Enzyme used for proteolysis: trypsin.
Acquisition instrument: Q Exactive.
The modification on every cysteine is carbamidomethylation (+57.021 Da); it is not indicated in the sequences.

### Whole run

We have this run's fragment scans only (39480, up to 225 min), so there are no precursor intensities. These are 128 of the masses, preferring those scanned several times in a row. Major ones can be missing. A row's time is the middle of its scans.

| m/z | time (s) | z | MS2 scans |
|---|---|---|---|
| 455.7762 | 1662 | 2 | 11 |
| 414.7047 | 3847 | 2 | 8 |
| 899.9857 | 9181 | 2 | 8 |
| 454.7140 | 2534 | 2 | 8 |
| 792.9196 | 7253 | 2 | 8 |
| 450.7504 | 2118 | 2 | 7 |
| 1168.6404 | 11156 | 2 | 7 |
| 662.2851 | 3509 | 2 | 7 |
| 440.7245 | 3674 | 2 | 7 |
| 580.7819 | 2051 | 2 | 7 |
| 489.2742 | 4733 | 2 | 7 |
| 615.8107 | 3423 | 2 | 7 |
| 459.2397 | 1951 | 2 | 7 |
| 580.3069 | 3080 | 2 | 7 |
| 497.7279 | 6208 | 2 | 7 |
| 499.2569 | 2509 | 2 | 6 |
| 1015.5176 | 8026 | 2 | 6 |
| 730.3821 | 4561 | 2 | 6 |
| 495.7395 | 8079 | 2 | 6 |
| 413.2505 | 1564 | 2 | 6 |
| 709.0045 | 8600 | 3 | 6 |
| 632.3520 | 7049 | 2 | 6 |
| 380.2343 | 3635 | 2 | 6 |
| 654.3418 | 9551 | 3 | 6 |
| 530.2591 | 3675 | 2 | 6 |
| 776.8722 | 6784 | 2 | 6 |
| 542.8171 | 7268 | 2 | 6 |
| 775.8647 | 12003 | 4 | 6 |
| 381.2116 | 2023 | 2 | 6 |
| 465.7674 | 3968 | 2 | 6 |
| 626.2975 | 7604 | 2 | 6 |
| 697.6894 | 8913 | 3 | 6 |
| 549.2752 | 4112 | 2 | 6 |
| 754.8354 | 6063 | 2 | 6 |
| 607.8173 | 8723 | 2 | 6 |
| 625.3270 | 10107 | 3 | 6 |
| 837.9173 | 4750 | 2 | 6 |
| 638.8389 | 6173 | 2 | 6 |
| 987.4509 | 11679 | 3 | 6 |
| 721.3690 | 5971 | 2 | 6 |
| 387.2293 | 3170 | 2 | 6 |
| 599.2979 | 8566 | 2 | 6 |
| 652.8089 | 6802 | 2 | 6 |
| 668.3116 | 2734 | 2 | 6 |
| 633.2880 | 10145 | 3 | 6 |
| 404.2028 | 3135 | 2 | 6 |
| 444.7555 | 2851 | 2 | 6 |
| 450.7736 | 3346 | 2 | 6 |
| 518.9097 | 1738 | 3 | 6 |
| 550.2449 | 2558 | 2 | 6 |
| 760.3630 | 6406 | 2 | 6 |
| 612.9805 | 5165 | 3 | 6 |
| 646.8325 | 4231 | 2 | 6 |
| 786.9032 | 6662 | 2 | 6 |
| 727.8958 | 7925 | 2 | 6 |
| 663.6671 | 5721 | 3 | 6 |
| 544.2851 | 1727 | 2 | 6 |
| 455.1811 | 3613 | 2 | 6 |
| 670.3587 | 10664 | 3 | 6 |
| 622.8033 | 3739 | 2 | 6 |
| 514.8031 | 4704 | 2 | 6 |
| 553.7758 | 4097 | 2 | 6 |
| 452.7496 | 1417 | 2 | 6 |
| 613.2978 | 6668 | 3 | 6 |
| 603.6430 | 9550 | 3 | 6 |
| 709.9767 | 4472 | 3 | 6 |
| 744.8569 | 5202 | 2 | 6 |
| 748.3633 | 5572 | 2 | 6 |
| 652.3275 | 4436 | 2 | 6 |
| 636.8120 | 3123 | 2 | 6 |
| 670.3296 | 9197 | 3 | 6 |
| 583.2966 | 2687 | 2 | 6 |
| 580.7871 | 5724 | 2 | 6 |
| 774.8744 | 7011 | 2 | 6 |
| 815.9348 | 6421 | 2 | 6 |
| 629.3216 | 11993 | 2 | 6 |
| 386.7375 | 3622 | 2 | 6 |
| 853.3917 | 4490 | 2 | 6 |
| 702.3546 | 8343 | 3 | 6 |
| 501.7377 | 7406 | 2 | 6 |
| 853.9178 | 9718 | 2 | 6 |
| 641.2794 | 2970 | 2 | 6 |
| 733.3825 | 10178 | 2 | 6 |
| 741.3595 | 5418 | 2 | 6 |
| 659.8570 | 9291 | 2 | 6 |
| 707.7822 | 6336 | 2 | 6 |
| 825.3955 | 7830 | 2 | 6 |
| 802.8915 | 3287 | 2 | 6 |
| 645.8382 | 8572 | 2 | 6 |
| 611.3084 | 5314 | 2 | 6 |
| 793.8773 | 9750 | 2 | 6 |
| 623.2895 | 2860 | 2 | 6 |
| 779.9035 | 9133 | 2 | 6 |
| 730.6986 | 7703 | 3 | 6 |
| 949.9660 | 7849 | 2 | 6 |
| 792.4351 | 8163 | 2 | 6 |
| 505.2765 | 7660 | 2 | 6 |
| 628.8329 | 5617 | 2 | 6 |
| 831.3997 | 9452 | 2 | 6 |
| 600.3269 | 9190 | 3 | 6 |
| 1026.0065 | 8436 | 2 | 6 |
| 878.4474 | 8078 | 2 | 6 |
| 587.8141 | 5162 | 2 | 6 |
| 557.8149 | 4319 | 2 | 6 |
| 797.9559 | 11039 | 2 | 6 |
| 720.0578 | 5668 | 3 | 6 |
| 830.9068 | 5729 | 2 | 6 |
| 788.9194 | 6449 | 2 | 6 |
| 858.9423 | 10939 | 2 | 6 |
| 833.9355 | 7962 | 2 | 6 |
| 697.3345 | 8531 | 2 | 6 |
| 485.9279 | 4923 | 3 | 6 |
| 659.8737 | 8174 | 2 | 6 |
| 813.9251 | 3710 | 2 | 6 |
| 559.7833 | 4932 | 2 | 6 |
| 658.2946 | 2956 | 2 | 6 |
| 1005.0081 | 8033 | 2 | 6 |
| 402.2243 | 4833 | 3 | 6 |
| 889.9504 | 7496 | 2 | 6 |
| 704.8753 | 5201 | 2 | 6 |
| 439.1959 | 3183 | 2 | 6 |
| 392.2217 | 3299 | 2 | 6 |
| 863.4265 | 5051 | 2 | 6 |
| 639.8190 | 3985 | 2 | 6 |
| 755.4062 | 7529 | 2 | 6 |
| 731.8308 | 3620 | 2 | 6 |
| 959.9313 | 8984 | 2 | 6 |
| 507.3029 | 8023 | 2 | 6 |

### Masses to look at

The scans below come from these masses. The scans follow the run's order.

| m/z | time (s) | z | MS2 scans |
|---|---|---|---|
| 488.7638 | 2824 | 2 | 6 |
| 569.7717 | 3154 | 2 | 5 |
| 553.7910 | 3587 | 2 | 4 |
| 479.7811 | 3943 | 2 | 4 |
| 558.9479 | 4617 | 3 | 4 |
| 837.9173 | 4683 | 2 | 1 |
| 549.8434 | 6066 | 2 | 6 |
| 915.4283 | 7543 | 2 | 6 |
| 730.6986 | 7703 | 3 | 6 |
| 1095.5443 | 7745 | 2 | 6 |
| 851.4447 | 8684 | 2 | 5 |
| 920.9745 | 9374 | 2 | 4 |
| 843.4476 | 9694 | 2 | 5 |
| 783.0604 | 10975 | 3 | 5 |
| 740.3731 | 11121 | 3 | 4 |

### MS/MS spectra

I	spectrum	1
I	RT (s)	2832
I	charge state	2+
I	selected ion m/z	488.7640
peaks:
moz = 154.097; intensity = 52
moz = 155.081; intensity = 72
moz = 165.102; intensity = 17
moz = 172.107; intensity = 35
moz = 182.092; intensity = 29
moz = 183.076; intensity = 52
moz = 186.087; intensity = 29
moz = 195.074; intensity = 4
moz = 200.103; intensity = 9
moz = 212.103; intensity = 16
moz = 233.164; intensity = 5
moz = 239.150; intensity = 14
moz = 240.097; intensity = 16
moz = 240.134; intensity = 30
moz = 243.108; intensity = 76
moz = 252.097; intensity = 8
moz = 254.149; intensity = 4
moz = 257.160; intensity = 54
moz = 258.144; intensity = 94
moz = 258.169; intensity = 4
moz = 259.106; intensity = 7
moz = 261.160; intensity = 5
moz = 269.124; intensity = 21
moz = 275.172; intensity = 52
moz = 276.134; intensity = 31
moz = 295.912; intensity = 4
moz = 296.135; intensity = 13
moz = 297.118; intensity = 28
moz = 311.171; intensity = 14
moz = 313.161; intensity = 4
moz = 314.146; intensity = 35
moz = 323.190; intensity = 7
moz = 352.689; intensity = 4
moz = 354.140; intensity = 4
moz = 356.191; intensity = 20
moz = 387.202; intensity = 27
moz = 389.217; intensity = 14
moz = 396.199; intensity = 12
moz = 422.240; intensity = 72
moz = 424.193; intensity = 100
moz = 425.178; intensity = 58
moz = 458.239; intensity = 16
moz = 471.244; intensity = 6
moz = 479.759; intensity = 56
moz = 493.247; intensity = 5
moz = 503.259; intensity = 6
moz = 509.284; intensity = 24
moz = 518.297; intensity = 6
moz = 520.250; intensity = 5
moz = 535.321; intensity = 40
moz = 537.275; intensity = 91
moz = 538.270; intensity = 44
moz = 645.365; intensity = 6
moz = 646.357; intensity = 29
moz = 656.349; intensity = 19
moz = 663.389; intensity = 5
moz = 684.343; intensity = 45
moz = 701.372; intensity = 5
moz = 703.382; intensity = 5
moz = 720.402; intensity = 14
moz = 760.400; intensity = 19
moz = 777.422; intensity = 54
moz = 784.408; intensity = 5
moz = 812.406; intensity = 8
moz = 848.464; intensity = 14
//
Candidate: QAGGQLFQK
Certainty: very high
Peak identities: 275.172 is y2; 422.240 is y3; 535.321 is y4; 663.389 is y5; 720.402 is y6; 777.422 is y7; 389.217 is y7^2+; 848.464 is y8; 200.103 is b2; 314.146 is b4; 257.160 is y2-H2O; 258.144 is y2-NH3; 518.297 is y4-NH3; 646.357 is y5-NH3; 703.382 is y6-NH3; 760.400 is y7-NH3; 182.092 is b2-H2O; 183.076 is b2-NH3; 240.097 is b3-NH3; 296.135 is b4-H2O; 297.118 is b4-NH3; 424.193 is b5-H2O; 425.178 is b5-NH3; 537.275 is b6-H2O; 684.343 is b7-H2O; 812.406 is b8-H2O; 172.107 is a2; 479.759 is precursor-H2O^2+; 186.087 is internal GQ; 233.164 is internal LF-CO; 243.108 is internal GGQ; 261.160 is internal LF; 276.134 is internal FQ; 356.191 is internal GGQL

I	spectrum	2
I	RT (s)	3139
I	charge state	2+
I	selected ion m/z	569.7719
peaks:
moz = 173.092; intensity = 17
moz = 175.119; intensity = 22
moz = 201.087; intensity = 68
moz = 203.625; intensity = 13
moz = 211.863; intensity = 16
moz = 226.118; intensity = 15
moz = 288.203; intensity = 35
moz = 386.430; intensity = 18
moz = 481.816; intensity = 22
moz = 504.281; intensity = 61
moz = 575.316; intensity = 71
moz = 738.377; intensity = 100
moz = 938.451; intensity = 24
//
Candidate: EAAEYASEIR
Certainty: very high
Peak identities: 175.119 is y1; 288.203 is y2; 504.281 is y4; 575.316 is y5; 738.377 is y6; 938.451 is y8; 201.087 is b2; 173.092 is a2

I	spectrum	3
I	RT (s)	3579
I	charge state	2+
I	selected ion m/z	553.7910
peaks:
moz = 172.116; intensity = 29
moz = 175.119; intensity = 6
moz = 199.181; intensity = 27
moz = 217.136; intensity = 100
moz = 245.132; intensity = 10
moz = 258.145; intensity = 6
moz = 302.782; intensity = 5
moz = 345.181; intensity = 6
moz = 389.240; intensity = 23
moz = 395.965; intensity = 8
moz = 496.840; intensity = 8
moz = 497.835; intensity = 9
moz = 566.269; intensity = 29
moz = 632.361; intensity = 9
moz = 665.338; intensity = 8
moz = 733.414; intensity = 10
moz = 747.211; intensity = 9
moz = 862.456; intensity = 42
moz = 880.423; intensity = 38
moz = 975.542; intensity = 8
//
Candidate: MIETSGVIEK
Certainty: high
Peak identities: 389.240 is y3; 632.361 is y6; 733.414 is y7; 862.456 is y8; 975.542 is y9; 245.132 is b2; 258.145 is y2-H2O; 217.136 is a2; 345.181 is internal TSGV

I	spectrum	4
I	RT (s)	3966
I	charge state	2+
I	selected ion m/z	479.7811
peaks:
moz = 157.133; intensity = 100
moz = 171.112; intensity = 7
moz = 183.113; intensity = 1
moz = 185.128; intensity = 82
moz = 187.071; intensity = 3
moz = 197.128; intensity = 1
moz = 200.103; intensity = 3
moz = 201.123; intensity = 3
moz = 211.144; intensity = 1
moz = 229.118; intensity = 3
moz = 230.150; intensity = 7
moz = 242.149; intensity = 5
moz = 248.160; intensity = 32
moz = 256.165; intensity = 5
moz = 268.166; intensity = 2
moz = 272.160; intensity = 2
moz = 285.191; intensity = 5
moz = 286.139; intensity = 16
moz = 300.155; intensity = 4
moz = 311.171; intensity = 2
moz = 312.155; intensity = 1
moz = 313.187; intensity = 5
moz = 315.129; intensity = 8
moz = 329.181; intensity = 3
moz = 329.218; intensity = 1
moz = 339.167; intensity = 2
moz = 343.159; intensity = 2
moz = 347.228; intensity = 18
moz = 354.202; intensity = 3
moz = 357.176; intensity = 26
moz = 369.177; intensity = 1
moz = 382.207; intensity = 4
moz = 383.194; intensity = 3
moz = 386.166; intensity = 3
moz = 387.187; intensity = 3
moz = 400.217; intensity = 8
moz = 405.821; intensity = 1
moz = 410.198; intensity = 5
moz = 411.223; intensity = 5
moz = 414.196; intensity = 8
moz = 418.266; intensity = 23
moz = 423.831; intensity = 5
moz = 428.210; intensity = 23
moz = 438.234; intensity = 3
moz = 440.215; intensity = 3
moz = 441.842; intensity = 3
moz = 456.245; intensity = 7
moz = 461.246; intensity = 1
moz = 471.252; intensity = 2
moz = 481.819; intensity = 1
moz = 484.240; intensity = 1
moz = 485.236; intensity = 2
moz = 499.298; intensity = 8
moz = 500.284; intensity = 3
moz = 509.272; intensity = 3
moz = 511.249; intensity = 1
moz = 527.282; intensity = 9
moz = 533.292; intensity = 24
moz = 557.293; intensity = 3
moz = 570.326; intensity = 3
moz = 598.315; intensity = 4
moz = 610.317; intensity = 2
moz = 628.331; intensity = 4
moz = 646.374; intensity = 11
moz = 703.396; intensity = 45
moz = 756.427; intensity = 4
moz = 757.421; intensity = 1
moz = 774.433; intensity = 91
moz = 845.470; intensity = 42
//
Candidate: LAAGLDAVTK
Certainty: very high
Peak identities: 248.160 is y2; 347.228 is y3; 418.266 is y4; 533.292 is y5; 646.374 is y6; 703.396 is y7; 774.433 is y8; 845.470 is y9; 185.128 is b2; 256.165 is b3; 313.187 is b4; 230.150 is y2-H2O; 329.218 is y3-H2O; 756.427 is y8-H2O; 157.133 is a2; 285.191 is a4; 171.112 is internal GL; 183.113 is internal VT-H2O; 187.071 is internal DA; 200.103 is internal AAG; 201.123 is internal VT; 229.118 is internal LD; 242.149 is internal AGL; 272.160 is internal AVT; 286.139 is internal GLD; 300.155 is internal LDA; 357.176 is internal AGLD; 387.187 is internal DAVT

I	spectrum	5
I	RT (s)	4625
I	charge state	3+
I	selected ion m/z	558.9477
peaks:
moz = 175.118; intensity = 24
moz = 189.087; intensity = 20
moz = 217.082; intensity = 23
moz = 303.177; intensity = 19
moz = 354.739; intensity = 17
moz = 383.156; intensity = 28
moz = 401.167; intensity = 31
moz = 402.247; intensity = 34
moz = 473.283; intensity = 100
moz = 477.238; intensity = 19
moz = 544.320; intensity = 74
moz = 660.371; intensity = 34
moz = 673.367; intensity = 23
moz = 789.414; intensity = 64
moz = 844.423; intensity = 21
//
Candidate: DTTTIVAEGNEAAVGAR
Certainty: very high
Peak identities: 175.118 is y1; 303.177 is y3; 402.247 is y4; 473.283 is y5; 544.320 is y6; 673.367 is y7; 844.423 is y9; 217.082 is b2; 401.167 is b4-H2O; 189.087 is a2

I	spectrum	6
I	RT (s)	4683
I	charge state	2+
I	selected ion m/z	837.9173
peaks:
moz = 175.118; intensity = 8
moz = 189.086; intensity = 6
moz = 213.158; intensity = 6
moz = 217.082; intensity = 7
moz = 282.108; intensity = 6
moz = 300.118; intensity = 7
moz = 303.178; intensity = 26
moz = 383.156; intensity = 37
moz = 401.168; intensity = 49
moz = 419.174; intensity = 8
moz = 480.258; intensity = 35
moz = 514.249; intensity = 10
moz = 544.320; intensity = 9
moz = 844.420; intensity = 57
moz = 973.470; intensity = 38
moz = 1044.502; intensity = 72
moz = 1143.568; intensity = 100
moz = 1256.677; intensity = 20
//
Same neutral mass as scan 5, in a different charge state. The peaks in common include that scan's b2, y1, y3, y6 and y9.
Candidate: DTTTIVAEGNEAAVGAR
Certainty: very high
Peak identities: 175.118 is y1; 303.178 is y3; 544.320 is y6; 844.420 is y9; 973.470 is y10; 1044.502 is y11; 1143.568 is y12; 217.082 is b2; 419.174 is b4; 300.118 is b3-H2O; 401.168 is b4-H2O; 514.249 is b5-H2O; 189.086 is a2; 213.158 is internal IV

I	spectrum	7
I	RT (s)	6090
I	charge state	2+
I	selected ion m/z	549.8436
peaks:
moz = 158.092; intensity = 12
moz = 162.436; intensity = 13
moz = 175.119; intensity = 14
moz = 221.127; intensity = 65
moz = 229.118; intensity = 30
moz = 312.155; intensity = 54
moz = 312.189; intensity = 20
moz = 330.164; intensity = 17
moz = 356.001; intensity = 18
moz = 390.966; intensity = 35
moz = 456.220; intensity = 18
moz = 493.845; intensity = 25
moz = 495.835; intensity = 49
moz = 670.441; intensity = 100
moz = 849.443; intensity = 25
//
Candidate: VETVPITVIK
Certainty: high
Peak identities: 670.441 is y6; 229.118 is b2; 330.164 is b3; 312.155 is b3-H2O; 312.189 is internal PIT

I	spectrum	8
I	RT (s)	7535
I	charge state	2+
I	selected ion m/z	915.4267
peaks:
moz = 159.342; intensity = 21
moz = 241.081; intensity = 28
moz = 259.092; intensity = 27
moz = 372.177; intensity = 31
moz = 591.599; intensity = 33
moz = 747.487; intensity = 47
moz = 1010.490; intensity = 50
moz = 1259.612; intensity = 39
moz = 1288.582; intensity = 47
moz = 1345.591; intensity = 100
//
Candidate: EELIGDYSATTAEGFAR
Certainty: high
Peak identities: 1010.490 is y10; 1288.582 is y12; 1345.591 is y13; 259.092 is b2; 372.177 is b3; 241.081 is b2-H2O

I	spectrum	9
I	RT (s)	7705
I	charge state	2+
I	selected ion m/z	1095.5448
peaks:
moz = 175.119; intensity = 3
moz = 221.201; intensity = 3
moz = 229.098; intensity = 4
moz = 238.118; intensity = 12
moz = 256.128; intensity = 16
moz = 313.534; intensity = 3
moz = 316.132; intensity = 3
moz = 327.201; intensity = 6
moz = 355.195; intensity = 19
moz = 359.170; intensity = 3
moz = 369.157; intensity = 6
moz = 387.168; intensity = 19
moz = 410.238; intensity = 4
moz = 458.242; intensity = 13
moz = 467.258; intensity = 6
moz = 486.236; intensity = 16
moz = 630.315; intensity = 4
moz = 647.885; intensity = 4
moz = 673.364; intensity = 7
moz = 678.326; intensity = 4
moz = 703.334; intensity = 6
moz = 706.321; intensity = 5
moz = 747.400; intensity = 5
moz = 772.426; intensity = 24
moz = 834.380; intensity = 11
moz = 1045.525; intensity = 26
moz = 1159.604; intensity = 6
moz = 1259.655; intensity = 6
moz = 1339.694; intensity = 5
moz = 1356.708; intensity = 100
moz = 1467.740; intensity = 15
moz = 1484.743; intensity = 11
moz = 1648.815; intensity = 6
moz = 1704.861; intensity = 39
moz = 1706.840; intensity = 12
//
Candidate: MPSAVGYQPTLGTDVGALQER
Certainty: very high
Peak identities: 175.119 is y1; 673.364 is y6; 772.426 is y7; 1045.525 is y10; 1259.655 is y12; 1356.708 is y13; 1704.861 is y16; 229.098 is b2; 316.132 is b3; 387.168 is b4; 486.236 is b5; 706.321 is b7; 834.380 is b8; 1339.694 is y13-NH3; 1467.740 is y14-NH3; 369.157 is b4-H2O; 458.242 is a5; 678.326 is a7; 238.118 is internal PSA-H2O; 256.128 is internal PSA; 355.195 is internal PSAV

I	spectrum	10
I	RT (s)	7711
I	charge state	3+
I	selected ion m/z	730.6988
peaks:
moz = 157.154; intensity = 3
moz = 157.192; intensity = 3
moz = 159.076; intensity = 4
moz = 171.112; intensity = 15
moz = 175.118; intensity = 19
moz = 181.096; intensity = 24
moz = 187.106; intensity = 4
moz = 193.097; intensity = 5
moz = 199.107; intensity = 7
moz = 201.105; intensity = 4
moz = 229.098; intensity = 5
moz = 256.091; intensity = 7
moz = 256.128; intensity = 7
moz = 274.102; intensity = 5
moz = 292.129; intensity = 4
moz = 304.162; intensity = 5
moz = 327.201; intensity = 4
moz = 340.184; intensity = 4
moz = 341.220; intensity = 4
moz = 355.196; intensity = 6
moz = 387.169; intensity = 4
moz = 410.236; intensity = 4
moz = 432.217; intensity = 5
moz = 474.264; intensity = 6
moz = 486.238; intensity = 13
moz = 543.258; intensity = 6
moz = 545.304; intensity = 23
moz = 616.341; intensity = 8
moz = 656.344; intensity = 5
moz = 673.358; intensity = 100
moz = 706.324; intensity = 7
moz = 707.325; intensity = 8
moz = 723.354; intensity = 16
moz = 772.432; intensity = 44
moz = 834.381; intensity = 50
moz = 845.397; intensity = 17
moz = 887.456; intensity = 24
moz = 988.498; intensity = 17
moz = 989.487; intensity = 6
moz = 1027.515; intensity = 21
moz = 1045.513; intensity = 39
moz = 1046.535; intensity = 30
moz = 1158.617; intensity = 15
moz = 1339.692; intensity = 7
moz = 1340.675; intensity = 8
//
The same neutral mass as scan 9, in a different charge state and at about the same time. The peaks in common include scan 9's b4, b5, b7, b8, y1, y6, y7 and y10.
Candidate: MPSAVGYQPTLGTDVGALQER
Certainty: very high
Peak identities: 175.118 is y1; 304.162 is y2; 432.217 is y3; 545.304 is y4; 616.341 is y5; 673.358 is y6; 772.432 is y7; 887.456 is y8; 988.498 is y9; 1045.513 is y10; 1158.617 is y11; 229.098 is b2; 387.169 is b4; 486.238 is b5; 543.258 is b6; 706.324 is b7; 834.381 is b8; 656.344 is y6-NH3; 1027.515 is y10-H2O; 1339.692 is y13-NH3; 201.105 is a2; 159.076 is internal SA; 171.112 is internal AV; 181.096 is internal PT-H2O; 199.107 is internal PT; 256.091 is internal GTD-H2O; 256.128 is internal PSA; 274.102 is internal GTD; 292.129 is internal YQ; 341.220 is internal VGAL; 355.196 is internal PSAV

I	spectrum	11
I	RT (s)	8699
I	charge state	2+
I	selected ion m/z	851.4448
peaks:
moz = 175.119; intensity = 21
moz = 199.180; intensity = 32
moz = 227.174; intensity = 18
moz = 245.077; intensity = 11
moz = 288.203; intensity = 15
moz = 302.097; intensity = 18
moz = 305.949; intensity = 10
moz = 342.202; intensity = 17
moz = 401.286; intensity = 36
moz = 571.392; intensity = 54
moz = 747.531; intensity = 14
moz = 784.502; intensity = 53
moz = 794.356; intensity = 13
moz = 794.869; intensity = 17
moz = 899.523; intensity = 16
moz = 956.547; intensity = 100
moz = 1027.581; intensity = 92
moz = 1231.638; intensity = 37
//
Candidate: LLDEGM(+15.99)AGDNVGLLLR
Certainty: very high
Peak identities: 175.119 is y1; 288.203 is y2; 401.286 is y3; 571.392 is y5; 784.502 is y7; 899.523 is y8; 956.547 is y9; 1027.581 is y10; 1231.638 is y12; 227.174 is b2; 342.202 is b3; 199.180 is a2; 245.077 is internal DE; 302.097 is internal DEG

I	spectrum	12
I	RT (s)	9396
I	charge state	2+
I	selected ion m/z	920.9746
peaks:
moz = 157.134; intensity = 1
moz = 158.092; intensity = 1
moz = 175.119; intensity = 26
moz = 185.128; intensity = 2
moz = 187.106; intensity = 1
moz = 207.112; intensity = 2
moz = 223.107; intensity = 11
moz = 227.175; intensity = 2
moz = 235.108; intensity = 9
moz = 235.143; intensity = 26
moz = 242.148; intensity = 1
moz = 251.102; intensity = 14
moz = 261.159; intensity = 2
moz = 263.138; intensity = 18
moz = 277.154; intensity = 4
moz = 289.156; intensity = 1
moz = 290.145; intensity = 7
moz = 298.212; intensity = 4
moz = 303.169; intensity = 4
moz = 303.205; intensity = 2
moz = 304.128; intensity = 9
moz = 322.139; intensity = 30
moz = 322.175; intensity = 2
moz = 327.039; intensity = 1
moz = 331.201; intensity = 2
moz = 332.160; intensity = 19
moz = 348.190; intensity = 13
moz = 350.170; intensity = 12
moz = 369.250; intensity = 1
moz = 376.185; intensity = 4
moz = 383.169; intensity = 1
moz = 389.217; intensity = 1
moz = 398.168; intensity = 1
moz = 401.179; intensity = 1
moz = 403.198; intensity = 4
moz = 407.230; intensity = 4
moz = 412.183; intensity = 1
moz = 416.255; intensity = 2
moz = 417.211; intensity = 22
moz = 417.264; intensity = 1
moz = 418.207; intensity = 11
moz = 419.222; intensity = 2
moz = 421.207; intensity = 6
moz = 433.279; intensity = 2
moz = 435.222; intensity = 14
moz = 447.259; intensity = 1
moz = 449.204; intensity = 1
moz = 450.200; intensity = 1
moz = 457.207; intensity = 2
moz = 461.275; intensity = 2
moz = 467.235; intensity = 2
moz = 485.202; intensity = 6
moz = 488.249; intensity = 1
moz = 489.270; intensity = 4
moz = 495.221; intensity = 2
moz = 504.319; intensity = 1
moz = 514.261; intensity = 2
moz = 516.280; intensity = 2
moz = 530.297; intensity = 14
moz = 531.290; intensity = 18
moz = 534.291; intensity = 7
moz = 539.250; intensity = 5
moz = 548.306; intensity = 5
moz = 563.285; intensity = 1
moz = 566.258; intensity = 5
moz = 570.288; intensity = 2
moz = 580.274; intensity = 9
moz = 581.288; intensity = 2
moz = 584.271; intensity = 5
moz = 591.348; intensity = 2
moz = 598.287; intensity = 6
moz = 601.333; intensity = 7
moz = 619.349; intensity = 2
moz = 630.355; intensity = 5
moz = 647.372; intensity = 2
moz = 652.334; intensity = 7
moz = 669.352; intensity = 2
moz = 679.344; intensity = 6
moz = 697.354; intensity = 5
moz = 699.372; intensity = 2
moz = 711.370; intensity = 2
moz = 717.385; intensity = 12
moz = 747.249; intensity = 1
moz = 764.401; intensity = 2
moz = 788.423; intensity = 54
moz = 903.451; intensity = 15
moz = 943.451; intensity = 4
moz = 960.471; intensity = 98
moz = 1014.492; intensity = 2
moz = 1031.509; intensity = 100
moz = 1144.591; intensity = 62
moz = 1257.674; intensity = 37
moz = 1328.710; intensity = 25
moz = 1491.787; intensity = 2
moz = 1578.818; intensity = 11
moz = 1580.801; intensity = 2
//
Candidate: YVSYALLAGDASVLQDR
Certainty: very high
Peak identities: 175.119 is y1; 290.145 is y2; 418.207 is y3; 531.290 is y4; 630.355 is y5; 717.385 is y6; 788.423 is y7; 903.451 is y8; 960.471 is y9; 1031.509 is y10; 1144.591 is y11; 1257.674 is y12; 1328.710 is y13; 1491.787 is y14; 1578.818 is y15; 263.138 is b2; 350.170 is b3; 584.271 is b5; 697.354 is b6; 158.092 is y1-NH3; 401.179 is y3-NH3; 514.261 is y4-NH3; 699.372 is y6-H2O; 943.451 is y9-NH3; 1014.492 is y10-NH3; 332.160 is b3-H2O; 495.221 is b4-H2O; 566.258 is b5-H2O; 679.344 is b6-H2O; 235.143 is a2; 322.175 is a3; 157.134 is internal AL-CO; 185.128 is internal AL; 187.106 is internal VS; 207.112 is internal YA-CO; 223.107 is internal SY-CO; 227.175 is internal LL; 235.108 is internal YA; 242.148 is internal LQ; 251.102 is internal SY; 298.212 is internal ALL; 304.128 is internal SYA-H2O; 322.139 is internal SYA; 348.190 is internal YAL; 369.250 is internal ALLA; 421.207 is internal VSYA; 435.222 is internal SYAL; 461.275 is internal YALL

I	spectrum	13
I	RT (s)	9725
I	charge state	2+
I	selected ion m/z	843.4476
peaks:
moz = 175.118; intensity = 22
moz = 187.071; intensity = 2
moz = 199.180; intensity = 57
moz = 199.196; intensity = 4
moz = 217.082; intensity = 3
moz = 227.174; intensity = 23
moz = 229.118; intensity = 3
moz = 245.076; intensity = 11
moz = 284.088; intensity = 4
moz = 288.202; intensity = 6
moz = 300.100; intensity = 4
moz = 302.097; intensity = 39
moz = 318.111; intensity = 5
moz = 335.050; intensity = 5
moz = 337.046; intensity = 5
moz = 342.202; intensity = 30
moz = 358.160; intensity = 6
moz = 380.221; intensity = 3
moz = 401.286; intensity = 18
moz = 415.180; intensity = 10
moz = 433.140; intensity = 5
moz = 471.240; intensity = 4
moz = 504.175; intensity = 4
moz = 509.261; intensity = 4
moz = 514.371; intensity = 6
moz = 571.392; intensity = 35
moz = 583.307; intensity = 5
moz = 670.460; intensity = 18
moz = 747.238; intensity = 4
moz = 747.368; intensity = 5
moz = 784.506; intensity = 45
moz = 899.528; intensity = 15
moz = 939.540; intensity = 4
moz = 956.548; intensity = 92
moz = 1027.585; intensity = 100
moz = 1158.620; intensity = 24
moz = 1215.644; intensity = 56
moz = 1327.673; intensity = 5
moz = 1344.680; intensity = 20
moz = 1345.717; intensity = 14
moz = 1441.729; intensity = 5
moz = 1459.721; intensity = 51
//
Compared with scan 11, this peptide measures about 15.99 Da lighter. Shared peaks include scan 11's y1, y2, y3, y5, y7, y8, y9 and y10. Shifted by that mass: scan 11's y12 to 1215.644.
Candidate: LLDEGMAGDNVGLLLR
Certainty: very high
Peak identities: 175.118 is y1; 288.202 is y2; 401.286 is y3; 514.371 is y4; 571.392 is y5; 670.460 is y6; 784.506 is y7; 899.528 is y8; 956.548 is y9; 1027.585 is y10; 1158.620 is y11; 1215.644 is y12; 1344.680 is y13; 1459.721 is y14; 227.174 is b2; 342.202 is b3; 471.240 is b4; 1327.673 is y13-NH3; 199.180 is a2; 187.071 is internal EG; 217.082 is internal DE-CO; 229.118 is internal LD; 245.076 is internal DE; 284.088 is internal DEG-H2O; 300.100 is internal EGM-H2O; 302.097 is internal DEG; 318.111 is internal EGM; 358.160 is internal LDE; 415.180 is internal LDEG; 433.140 is internal DEGM

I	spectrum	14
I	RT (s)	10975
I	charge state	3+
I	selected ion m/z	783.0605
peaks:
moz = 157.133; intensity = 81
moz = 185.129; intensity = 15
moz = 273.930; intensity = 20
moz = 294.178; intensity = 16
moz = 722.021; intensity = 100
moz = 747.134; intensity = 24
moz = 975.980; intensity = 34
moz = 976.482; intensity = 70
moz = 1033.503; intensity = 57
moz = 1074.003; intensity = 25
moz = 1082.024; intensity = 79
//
Candidate: AIPDPQSSGSMLLFRADRHAR and a sodium ion in place of a proton (+21.982 Da), position not fixed by the fragments
Certainty: low
Peak identities: 975.980 is y17^2+; 1033.503 is y18^2+; 1082.024 is y19^2+; 185.129 is b2; 157.133 is a2; 976.482 is y17^2+ isotope

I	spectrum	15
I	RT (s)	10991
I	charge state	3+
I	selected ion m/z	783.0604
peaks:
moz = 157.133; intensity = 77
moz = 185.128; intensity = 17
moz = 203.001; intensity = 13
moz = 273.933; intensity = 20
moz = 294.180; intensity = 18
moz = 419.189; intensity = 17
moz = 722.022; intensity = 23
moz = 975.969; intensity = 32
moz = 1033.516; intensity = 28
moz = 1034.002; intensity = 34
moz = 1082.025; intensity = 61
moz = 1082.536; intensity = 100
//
Candidate: AIPDPQSSGSMLLFRADRHAR plus a sodium ion in place of a proton (+21.982 Da), site not determined
Certainty: low
Peak identities: 1033.516 is y18^2+; 1082.025 is y19^2+; 185.128 is b2; 419.189 is b4; 157.133 is a2; 1082.536 is y19^2+ isotope

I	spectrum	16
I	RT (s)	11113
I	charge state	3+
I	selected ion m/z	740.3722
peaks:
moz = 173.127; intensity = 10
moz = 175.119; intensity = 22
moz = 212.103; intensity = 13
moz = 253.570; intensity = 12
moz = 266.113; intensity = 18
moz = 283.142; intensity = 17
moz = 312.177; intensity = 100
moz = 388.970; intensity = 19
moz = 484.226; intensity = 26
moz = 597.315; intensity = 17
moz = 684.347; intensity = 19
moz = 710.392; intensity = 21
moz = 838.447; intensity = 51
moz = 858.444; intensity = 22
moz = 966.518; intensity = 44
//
Candidate: NPAGDDVALTAEVQQLLGDHR
Certainty: high
Peak identities: 175.119 is y1; 312.177 is y2; 484.226 is y4; 597.315 is y5; 710.392 is y6; 838.447 is y7; 966.518 is y8; 212.103 is b2; 283.142 is b3; 266.113 is b3-NH3

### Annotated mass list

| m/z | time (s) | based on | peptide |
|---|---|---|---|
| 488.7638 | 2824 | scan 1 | QAGGQLFQK |
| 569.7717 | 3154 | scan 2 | EAAEYASEIR |
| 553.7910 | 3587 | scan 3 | MIETSGVIEK |
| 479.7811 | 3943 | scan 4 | LAAGLDAVTK |
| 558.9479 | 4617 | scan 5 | DTTTIVAEGNEAAVGAR |
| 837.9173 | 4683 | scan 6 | DTTTIVAEGNEAAVGAR |
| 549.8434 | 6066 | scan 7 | VETVPITVIK |
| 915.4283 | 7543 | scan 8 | EELIGDYSATTAEGFAR |
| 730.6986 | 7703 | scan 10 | MPSAVGYQPTLGTDVGALQER |
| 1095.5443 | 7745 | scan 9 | MPSAVGYQPTLGTDVGALQER |
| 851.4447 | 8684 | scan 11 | LLDEGM(+15.99)AGDNVGLLLR |
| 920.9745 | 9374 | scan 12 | YVSYALLAGDASVLQDR |
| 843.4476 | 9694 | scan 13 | LLDEGMAGDNVGLLLR |
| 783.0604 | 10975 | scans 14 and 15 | AIPDPQSSGSMLLFRADRHAR + a sodium ion in place of a proton (+21.982 Da) (site open) (only a guess) |
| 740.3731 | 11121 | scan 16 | NPAGDDVALTAEVQQLLGDHR |